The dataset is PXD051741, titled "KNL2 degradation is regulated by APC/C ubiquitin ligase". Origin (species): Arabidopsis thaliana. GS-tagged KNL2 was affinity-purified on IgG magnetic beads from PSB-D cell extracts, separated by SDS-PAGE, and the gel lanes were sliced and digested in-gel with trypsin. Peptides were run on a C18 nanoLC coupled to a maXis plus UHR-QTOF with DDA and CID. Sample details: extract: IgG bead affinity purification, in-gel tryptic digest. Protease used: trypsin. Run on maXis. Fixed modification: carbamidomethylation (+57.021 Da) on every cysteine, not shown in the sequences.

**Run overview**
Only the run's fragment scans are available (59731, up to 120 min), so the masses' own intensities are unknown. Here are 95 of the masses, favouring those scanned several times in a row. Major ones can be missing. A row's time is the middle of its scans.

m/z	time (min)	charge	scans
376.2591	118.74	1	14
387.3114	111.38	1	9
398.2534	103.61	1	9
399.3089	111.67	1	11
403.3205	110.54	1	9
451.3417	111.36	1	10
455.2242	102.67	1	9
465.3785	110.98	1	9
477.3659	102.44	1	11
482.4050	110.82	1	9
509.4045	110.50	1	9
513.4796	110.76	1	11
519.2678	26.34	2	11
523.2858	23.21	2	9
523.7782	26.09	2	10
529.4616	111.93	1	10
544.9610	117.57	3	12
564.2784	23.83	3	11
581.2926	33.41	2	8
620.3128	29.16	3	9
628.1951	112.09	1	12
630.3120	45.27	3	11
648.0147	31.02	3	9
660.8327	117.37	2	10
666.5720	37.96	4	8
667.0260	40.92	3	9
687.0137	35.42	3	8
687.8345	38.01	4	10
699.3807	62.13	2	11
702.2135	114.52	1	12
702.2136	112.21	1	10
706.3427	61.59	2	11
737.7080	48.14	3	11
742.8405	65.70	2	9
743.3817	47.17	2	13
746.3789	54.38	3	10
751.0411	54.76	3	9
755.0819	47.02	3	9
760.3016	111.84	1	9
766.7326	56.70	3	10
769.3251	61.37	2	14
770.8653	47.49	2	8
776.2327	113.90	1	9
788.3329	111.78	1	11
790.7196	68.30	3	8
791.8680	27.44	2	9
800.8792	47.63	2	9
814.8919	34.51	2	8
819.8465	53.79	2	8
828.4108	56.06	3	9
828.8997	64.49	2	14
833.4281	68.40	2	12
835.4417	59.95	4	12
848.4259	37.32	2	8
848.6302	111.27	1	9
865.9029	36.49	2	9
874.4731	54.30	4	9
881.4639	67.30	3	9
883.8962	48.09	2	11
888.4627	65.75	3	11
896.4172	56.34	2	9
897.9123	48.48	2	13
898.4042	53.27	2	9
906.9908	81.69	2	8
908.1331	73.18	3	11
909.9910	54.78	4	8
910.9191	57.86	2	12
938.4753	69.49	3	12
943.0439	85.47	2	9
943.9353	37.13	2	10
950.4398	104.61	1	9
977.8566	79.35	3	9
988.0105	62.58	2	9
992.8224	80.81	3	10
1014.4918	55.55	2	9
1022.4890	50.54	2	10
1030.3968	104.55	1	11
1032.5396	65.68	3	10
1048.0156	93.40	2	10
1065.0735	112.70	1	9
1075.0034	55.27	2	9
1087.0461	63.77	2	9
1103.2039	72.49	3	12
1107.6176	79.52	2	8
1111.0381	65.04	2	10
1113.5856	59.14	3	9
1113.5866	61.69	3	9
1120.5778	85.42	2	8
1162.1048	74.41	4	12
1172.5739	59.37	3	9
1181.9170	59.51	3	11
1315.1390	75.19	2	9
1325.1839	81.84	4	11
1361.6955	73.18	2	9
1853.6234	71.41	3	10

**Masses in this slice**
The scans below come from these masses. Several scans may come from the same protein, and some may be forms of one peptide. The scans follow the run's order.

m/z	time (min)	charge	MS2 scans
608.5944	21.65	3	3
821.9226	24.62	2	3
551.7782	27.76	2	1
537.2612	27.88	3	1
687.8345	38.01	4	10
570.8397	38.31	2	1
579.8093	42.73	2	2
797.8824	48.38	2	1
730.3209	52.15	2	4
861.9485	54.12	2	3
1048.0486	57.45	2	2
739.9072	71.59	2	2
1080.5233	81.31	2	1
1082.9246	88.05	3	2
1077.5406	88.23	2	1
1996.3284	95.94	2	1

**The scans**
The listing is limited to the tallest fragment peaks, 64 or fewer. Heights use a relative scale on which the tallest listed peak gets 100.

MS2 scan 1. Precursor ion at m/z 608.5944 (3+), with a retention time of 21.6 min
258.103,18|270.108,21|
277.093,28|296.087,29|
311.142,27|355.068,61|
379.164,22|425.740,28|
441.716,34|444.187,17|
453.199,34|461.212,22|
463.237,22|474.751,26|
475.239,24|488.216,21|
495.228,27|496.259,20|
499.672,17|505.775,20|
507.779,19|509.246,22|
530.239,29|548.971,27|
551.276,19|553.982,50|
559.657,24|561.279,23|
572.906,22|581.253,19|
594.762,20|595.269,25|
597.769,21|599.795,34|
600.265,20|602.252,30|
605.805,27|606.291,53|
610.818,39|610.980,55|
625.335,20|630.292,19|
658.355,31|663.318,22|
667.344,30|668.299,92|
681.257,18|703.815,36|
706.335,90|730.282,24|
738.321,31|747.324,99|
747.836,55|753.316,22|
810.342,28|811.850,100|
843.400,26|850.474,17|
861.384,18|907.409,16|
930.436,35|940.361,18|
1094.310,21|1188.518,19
Possible identities:
#1 NSESAFEESHSSEEVR (99%)
What each peak is: 530.24 y(9)++ | 594.76 y(10)++ | 668.30 y(11)++ | 703.82 y(12)++ | 706.34 y(6)+ | 738.32 y(13)-H2O++ | 747.32 y(13)++ | 811.85 y(14)++ | 843.40 y(7)+ | 930.44 y(8)+ | 1188.52 y(10)+

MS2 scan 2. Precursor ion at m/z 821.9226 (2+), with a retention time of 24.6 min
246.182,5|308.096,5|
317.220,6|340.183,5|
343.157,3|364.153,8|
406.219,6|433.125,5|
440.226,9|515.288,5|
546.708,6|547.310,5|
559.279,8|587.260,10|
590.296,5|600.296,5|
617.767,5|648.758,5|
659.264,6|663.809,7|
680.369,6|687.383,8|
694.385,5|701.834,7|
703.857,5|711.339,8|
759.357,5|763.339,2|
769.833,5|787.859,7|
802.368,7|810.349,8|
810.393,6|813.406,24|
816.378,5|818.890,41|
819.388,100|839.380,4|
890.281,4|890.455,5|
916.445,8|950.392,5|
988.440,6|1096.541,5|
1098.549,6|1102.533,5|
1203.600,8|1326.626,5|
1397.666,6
Possible identities:
#1 RPADNSINVETEAVK (90%)
What each peak is: 246.18 y(2)+ | 317.22 y(3)+ | 440.23 b(4)+ | 547.31 y(5)+ | 590.30 b(11)-H2O++ | 813.41 precursor-NH3++ | 1096.54 b(10)+ | 1326.63 b(12)+ | 1397.67 b(13)+

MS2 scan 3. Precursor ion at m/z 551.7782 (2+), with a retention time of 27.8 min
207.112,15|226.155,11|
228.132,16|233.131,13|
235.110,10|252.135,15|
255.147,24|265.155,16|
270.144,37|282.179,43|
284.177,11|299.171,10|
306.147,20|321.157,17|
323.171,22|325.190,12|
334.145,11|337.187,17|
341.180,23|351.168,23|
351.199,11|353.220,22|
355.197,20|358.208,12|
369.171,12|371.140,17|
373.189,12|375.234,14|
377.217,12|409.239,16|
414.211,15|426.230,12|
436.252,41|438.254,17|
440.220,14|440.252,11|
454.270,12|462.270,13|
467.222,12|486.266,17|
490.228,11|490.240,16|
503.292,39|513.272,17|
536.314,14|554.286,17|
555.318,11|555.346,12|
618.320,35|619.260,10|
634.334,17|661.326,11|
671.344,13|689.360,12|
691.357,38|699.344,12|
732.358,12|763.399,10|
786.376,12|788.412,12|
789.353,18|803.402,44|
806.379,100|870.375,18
Possible identities:
#1 EGINADQLSR (99%)
What each peak is: 358.21 y(3)-NH3+ | 375.23 y(3)+ | 467.22 b(5)-H2O+ | 486.27 y(4)-NH3+ | 503.29 y(4)+ | 618.32 y(5)+ | 671.34 y(6)-H2O+ | 689.36 y(6)+ | 786.38 y(7)-NH3+ | 803.40 y(7)+

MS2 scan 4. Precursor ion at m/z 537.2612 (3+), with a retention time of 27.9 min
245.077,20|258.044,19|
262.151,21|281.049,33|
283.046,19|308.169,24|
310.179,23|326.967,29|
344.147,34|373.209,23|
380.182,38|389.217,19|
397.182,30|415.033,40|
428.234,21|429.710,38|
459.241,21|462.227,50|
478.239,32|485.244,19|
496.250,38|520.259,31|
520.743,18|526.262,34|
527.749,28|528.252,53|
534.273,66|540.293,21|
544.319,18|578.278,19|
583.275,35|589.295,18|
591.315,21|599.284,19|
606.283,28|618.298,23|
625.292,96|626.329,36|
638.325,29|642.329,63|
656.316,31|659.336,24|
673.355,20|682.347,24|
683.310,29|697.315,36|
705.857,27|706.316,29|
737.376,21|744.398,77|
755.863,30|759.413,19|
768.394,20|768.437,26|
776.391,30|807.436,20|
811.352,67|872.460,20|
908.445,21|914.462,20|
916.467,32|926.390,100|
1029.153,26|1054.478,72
Possible identities:
#1 VVEDLKDESEQYR (90%)
What each peak is: 310.18 b(3)-H2O+ | 344.15 int VED | 397.18 y(6)-H2O++ | 527.75 y(8)++ | 697.32 y(11)-H2O++ | 706.32 y(11)++ | 755.86 y(12)++ | 811.35 y(6)+ | 926.39 y(7)+ | 1054.48 y(8)+

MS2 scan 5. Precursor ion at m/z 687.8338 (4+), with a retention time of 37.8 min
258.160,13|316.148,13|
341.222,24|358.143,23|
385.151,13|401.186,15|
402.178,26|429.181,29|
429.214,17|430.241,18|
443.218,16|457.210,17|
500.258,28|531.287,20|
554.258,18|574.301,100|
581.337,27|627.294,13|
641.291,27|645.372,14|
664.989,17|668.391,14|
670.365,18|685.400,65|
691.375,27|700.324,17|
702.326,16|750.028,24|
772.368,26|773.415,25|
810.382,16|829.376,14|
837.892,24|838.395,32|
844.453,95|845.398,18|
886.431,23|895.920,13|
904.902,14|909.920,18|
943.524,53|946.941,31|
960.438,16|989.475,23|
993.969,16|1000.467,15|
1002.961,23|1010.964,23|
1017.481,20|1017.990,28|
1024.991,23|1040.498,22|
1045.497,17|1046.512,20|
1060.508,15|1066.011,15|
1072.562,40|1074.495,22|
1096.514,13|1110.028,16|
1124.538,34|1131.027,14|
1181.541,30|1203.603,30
Possible identities: not identified
Part of the spectrum fits: APMEVAEITSAPR (2+), giving 429.18 b(4)+ | 430.24 y(4)+ | 531.29 y(5)+ | 773.42 y(7)+ | 844.45 y(8)+ | 943.52 y(9)+ | 1072.56 y(10)+ | 1203.60 y(11)+

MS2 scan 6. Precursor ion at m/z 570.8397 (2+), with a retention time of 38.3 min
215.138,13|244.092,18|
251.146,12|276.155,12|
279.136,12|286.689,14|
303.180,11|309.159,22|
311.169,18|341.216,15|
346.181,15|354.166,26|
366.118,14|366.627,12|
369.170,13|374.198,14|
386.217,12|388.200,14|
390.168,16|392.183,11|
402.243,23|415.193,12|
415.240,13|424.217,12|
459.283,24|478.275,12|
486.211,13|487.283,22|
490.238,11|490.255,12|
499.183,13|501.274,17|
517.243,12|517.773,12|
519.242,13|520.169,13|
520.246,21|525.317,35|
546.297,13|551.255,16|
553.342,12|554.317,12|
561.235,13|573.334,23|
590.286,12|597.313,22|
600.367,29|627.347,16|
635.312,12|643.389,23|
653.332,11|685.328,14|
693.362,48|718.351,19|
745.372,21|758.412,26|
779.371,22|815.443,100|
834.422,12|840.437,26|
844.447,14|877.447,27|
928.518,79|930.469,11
Possible identities:
#1 VLIGDQIVQR (99%)
What each peak is: 303.18 y(2)+ | 341.22 int QIV | 402.24 y(3)+ | 643.39 y(5)+ | 758.41 y(6)+ | 815.44 y(7)+ | 928.52 y(8)+

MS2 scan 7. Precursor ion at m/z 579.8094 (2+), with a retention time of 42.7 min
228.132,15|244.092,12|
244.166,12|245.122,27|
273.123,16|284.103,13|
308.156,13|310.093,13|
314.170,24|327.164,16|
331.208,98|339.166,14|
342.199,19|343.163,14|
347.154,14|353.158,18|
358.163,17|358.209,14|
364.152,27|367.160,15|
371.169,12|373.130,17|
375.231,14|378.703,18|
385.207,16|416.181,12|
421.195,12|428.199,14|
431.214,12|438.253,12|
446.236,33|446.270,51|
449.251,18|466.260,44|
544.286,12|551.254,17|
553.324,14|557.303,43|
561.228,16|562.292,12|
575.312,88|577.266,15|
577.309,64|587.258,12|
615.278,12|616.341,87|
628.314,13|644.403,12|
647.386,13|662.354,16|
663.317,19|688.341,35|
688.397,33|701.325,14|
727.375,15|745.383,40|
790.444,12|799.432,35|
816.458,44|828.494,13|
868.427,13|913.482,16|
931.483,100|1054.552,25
Possible identities:
#1 NLDQLEALSR (99%)
What each peak is: 228.13 b(2)+ | 245.12 y(2)-NH3+ | 314.17 int LEA | 343.16 b(3)+ | 358.21 y(3)-NH3+ | 375.23 y(3)+ | 446.27 y(4)+ | 557.30 y(5)-H2O+ | 575.31 y(5)+ | 688.40 y(6)+ | 799.43 y(7)-NH3+ | 816.46 y(7)+ | 913.48 y(8)-H2O+ | 931.48 y(8)+
Further peaks fit a co-eluting peptide: AKVEEMDWEGIDGVR (3+), giving 331.21 y(3)+ | 446.24 y(4)+ | 616.34 y(6)+ | 745.38 y(7)+

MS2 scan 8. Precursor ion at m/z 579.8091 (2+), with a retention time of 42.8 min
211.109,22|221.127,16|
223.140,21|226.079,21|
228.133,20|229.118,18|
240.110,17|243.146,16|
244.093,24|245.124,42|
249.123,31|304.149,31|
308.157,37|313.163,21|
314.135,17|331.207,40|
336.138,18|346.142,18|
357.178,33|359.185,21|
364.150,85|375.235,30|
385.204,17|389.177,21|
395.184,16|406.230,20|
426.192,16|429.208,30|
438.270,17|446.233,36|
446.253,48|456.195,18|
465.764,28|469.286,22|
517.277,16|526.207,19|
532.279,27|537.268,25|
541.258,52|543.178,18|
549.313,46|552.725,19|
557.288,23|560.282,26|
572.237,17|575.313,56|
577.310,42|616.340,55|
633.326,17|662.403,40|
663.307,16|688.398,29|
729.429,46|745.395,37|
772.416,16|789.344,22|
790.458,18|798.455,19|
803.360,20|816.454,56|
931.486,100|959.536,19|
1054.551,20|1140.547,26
Same precursor as scan 7 and at about the same time. Recurring here: scan 7's b(2)+, y(3)+, y(5)+, y(6)+, y(7)+ and y(8)+.
Possible identities:
#1 NLDQLEALSR (99%)
What each peak is: 211.11 b(2)-NH3+ | 228.13 b(2)+ | 245.12 y(2)-NH3+ | 357.18 int LDQ | 375.24 y(3)+ | 575.31 y(5)+ | 688.40 y(6)+ | 798.46 y(7)-H2O+ | 816.45 y(7)+ | 931.49 y(8)+
Further peaks fit a co-eluting peptide: AKVEEMDWEGIDGVR (3+), giving 331.21 y(3)+ | 446.23 y(4)+ | 557.29 b(5)+ | 616.34 y(6)+ | 803.36 b(7)+

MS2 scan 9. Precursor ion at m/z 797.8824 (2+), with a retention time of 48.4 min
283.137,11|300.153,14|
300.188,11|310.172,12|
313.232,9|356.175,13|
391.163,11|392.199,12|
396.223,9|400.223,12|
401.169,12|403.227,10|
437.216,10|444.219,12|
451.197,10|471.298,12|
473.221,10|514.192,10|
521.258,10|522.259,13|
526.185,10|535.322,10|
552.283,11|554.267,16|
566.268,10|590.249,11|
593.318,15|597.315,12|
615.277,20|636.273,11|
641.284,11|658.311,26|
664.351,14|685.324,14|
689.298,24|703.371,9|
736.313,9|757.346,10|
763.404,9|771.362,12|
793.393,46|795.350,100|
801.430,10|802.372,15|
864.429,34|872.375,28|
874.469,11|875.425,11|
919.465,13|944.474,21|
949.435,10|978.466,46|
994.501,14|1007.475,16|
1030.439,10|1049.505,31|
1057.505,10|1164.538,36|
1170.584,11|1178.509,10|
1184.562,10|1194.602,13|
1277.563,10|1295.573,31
Possible identities:
#1 LSVMDANAEASSMIR (99%)
What each peak is: 300.19 b(3)+ | 593.32 y(5)+ | 664.35 y(6)+ | 689.30 y(13)-NH3++ | 793.39 y(7)+ | 802.37 b(8)+ | 864.43 y(8)+ | 978.47 y(9)+ | 1049.51 y(10)+ | 1164.54 y(11)+ | 1277.56 y(12)-H2O+ | 1295.57 y(12)+

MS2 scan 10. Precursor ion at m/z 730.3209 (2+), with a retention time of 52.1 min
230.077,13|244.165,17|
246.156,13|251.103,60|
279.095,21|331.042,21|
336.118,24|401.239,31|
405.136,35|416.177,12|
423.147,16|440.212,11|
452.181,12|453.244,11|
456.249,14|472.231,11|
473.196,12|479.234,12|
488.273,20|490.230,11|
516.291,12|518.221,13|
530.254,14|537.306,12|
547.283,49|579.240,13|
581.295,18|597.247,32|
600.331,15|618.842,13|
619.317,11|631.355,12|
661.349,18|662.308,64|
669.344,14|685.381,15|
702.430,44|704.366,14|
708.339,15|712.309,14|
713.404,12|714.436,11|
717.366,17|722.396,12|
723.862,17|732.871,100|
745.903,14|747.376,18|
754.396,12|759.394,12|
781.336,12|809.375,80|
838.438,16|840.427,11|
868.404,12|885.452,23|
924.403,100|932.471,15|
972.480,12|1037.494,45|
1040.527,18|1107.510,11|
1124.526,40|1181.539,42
Possible identities:
#1 DYGSLDFDSVDAR (99%)
What each peak is: 246.16 y(2)+ | 251.10 a(2)+ | 279.10 b(2)+ | 336.12 b(3)+ | 405.14 b(4)-H2O+ | 423.15 b(4)+ | 518.22 b(5)-H2O+ | 530.25 y(5)-NH3+ | 547.28 y(5)+ | 662.31 y(6)+ | 809.38 y(7)+ | 924.40 y(8)+ | 1037.49 y(9)+ | 1107.51 y(10)-NH3+ | 1124.53 y(10)+ | 1181.54 y(11)+

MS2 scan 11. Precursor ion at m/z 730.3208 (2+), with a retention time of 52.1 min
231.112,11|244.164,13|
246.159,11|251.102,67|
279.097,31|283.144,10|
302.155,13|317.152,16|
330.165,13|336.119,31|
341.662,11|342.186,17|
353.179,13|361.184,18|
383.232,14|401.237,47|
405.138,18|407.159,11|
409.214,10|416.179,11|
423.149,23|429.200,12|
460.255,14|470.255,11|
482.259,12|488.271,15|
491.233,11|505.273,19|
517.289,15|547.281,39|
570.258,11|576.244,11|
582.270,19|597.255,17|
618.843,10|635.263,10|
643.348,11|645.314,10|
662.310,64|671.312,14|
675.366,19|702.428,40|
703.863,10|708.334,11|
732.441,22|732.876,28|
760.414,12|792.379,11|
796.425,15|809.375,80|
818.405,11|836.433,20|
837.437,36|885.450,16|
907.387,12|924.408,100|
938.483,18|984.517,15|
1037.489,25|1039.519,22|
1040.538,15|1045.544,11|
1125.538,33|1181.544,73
Same precursor as scan 10 and at about the same time. Recurring here: that scan's b(4)+, y(2)+, y(5)+, y(6)+, y(7)+, y(8)+, y(9)+ and y(11)+.
Possible identities:
#1 DYGSLDFDSVDAR (99%)
What each peak is: 246.16 y(2)+ | 251.10 a(2)+ | 279.10 b(2)+ | 336.12 b(3)+ | 361.18 y(3)+ | 405.14 b(4)-H2O+ | 423.15 b(4)+ | 460.26 y(4)+ | 547.28 y(5)+ | 582.27 y(11)-H2O++ | 662.31 y(6)+ | 809.38 y(7)+ | 907.39 y(8)-NH3+ | 924.41 y(8)+ | 1037.49 y(9)+ | 1181.54 y(11)+

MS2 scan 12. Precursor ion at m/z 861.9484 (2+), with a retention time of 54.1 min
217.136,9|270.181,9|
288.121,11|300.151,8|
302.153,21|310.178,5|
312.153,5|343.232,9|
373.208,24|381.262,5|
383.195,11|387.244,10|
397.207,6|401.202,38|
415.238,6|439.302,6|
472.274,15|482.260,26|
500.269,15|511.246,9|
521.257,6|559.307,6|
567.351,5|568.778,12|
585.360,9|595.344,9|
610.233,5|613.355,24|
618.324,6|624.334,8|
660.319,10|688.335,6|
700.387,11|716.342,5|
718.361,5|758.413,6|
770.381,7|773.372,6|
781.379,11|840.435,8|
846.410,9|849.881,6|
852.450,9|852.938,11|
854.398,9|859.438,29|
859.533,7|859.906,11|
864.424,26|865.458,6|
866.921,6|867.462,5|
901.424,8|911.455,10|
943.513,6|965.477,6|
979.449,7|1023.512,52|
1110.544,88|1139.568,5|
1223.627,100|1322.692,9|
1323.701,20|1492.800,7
Possible identities:
#1 TEGLVLSGNDILNSYK (99%)
What each peak is: 270.18 int GLV | 288.12 b(3)+ | 310.18 y(2)+ | 373.21 a(4)+ | 383.20 b(4)-H2O+ | 397.21 y(3)+ | 401.20 b(4)+ | 472.27 a(5)+ | 482.26 b(5)-H2O+ | 500.27 b(5)+ | 511.25 y(4)+ | 585.36 a(6)+ | 595.34 b(6)-H2O+ | 613.36 b(6)+ | 624.33 y(5)+ | 700.39 b(7)+ | 852.45 y(7)+ | 852.94 precursor-H2O++ | 1023.51 y(9)+ | 1110.54 y(10)+ | 1223.63 y(11)+ | 1322.69 y(12)+ | 1492.80 y(14)+

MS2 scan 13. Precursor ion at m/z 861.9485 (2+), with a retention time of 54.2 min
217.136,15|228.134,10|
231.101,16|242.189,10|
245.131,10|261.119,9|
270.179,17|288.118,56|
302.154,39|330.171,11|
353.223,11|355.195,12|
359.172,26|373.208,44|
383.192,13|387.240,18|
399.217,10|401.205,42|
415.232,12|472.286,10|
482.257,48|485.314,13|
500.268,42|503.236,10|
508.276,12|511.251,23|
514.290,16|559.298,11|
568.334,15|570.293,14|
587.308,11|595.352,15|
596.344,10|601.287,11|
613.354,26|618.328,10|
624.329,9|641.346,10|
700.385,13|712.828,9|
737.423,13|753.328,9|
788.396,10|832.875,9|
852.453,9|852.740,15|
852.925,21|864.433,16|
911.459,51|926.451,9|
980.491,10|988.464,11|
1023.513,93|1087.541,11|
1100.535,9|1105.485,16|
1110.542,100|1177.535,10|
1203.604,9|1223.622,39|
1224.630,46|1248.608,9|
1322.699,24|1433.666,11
The same precursor as scan 12 and at about the same time. The peaks in common include scan 12's b(7)+, y(4)+, y(5)+, y(7)+, y(9)+, y(10)+, y(11)+ and y(12)+.
Possible identities:
#1 TEGLVLSGNDILNSYK (99%)
What each peak is: 228.13 int LN | 231.10 b(2)+ | 270.18 int GLV | 288.12 b(3)+ | 373.21 a(4)+ | 383.19 b(4)-H2O+ | 401.21 b(4)+ | 482.26 b(5)-H2O+ | 500.27 b(5)+ | 511.25 y(4)+ | 595.35 b(6)-H2O+ | 613.35 b(6)+ | 624.33 y(5)+ | 700.39 b(7)+ | 737.42 y(6)+ | 852.45 y(7)+ | 1023.51 y(9)+ | 1110.54 y(10)+ | 1223.62 y(11)+ | 1224.63 y(11)+ isotope | 1322.70 y(12)+

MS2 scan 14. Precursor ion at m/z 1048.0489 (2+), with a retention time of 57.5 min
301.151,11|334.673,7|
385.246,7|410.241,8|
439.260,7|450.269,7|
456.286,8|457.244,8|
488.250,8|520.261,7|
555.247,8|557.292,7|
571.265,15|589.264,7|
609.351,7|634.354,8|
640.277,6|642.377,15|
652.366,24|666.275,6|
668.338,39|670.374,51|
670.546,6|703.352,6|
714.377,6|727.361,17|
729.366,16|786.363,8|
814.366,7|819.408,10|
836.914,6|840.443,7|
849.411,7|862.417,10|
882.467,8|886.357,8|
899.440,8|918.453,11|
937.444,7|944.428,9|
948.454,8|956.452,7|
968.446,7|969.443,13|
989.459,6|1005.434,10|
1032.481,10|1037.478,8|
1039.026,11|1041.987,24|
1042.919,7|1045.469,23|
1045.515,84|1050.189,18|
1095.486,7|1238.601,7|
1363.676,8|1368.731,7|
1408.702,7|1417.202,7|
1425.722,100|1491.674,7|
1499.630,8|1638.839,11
Possible identities:
#1 ELGGVTLPSTNSVLGVYSSSK (90%)
What each peak is: 301.15 int NSV | 557.29 b(6)+ | 571.27 y(5)+ | 642.38 a(7)+ | 652.37 b(7)-H2O+ | 670.37 b(7)+ | 727.36 y(7)+ | 840.44 y(8)+ | 1039.03 precursor-H2O++ | 1368.73 b(14)+ | 1408.70 y(14)-NH3+ | 1425.72 y(14)+

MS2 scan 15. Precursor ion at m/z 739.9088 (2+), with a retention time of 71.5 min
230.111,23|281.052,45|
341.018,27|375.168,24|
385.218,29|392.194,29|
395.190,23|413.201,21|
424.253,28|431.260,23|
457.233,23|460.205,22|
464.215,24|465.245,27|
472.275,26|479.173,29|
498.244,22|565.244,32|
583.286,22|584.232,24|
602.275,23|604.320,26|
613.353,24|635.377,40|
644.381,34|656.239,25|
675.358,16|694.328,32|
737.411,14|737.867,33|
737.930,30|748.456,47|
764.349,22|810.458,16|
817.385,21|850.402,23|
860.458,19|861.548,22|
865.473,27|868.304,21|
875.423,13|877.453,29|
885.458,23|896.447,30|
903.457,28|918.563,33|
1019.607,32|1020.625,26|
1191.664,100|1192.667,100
Possible identities:
#1 SSIGDTGLIDFLLK (90%)
What each peak is: 460.21 b(5)+ | 635.38 y(5)+ | 748.46 y(6)+ | 861.55 y(7)+ | 918.56 y(8)+ | 1019.61 y(9)+ | 1191.66 y(11)+ | 1192.67 y(11)+ isotope

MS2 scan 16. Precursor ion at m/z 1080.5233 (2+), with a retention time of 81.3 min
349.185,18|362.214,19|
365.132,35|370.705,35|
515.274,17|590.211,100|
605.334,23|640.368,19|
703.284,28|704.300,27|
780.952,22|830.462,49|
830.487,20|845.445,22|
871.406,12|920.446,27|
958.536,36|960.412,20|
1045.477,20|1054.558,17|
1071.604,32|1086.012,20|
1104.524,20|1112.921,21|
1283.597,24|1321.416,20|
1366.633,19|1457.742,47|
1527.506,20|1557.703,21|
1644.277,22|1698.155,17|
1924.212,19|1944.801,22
Possible identities:
#1 (ac)-MESEAIQEELQNLDVELK (90%)
What each peak is: 590.21 b(5)+ | 703.28 b(6)+ | 830.46 y(7)+ | 958.54 y(8)+ | 960.41 b(8)+ | 1054.56 y(9)-NH3+ | 1071.60 y(9)+ | 1457.74 y(12)+ | 1557.70 b(13)+

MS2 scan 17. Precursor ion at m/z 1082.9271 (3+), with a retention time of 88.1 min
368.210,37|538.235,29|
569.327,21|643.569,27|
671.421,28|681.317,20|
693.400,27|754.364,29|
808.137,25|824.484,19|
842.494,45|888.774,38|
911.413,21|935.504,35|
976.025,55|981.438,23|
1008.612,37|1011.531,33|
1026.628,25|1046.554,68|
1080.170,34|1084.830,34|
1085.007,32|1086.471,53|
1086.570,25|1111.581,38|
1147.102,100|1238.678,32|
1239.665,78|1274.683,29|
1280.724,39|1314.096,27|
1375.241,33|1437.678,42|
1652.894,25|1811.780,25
Possible identities:
#1 TITALSLAALAEAAAPYGIESFDSVLKPLWK (60%)
What each peak is: 569.33 b(6)-H2O+ | 671.42 y(5)+ | 824.48 b(9)-H2O+ | 842.49 b(9)+ | 1008.61 b(11)-H2O+ | 1046.55 y(19)++

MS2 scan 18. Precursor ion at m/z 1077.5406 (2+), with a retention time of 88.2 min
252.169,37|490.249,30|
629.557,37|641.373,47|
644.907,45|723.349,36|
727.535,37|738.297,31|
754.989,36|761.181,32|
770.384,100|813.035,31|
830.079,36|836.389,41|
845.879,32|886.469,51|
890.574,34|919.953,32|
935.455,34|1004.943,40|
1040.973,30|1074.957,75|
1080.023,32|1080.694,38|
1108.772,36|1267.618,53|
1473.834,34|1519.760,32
Possible identities: no confident match

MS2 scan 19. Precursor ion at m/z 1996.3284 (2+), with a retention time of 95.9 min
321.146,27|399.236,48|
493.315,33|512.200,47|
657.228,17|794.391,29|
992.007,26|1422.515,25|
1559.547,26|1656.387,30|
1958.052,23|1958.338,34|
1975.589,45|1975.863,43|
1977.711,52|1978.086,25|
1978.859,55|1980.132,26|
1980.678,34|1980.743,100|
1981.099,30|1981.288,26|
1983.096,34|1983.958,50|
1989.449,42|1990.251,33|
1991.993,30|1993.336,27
Possible identities: unidentified

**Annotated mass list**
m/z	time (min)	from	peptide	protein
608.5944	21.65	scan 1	NSESAFEESHSSEEVR	GBF-interacting protein 1 N-terminal domain-containing protein (Q9LVK1)
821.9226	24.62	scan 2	RPADNSINVETEAVK	GBF-interacting protein 1 N-terminal domain-containing protein (Q9LVK1)
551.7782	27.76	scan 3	EGINADQLSR	NUP93B
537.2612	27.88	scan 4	VVEDLKDESEQYR	hypothetical protein (A0A654GF01)
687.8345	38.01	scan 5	unknown	-
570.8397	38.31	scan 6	VLIGDQIVQR	At2g01810
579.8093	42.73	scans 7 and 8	NLDQLEALSR	NUP93B
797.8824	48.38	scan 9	LSVMDANAEASSMIR	NUP93B
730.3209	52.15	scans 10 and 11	DYGSLDFDSVDAR	NUP93B
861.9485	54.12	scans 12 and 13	TEGLVLSGNDILNSYK	NUP93B
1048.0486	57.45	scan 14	ELGGVTLPSTNSVLGVYSSSK	GBF-interacting protein 1 N-terminal domain-containing protein (Q9LVK1)
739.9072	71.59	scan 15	SSIGDTGLIDFLLK	At2g01810
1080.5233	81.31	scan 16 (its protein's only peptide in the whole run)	(ac)-MESEAIQEELQNLDVELK	ATP-dependent DNA helicase (A0A654EQ73) (rests on one peptide)
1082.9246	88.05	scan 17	TITALSLAALAEAAAPYGIESFDSVLKPLWK (uncertain)	hypothetical protein (A0A654GF01), if the peptide is right
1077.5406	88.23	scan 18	unknown	-
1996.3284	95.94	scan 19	unknown	-

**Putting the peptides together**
- Scans 1, 2 and 14: 3 peptides of GBF-interacting protein 1 N-terminal domain-containing protein (Q9LVK1). These scans cover residues 219-239, 385-399 and 445-460 of its 870 residues.
- Scans 3, 7, 8, 9, 10, 11, 12 and 13: 5 peptides of Nuclear pore complex protein NUP93B (NUP93B, F4J284). These scans cover residues 36-45, 70-79, 323-335, 556-570 and 717-732 of its 860 residues.
- Scans 6 and 15: 2 peptides of PHD finger protein At2g01810 (At2g01810, Q9ZUA9). These scans cover residues 408-421 and 426-435 of its 697 residues.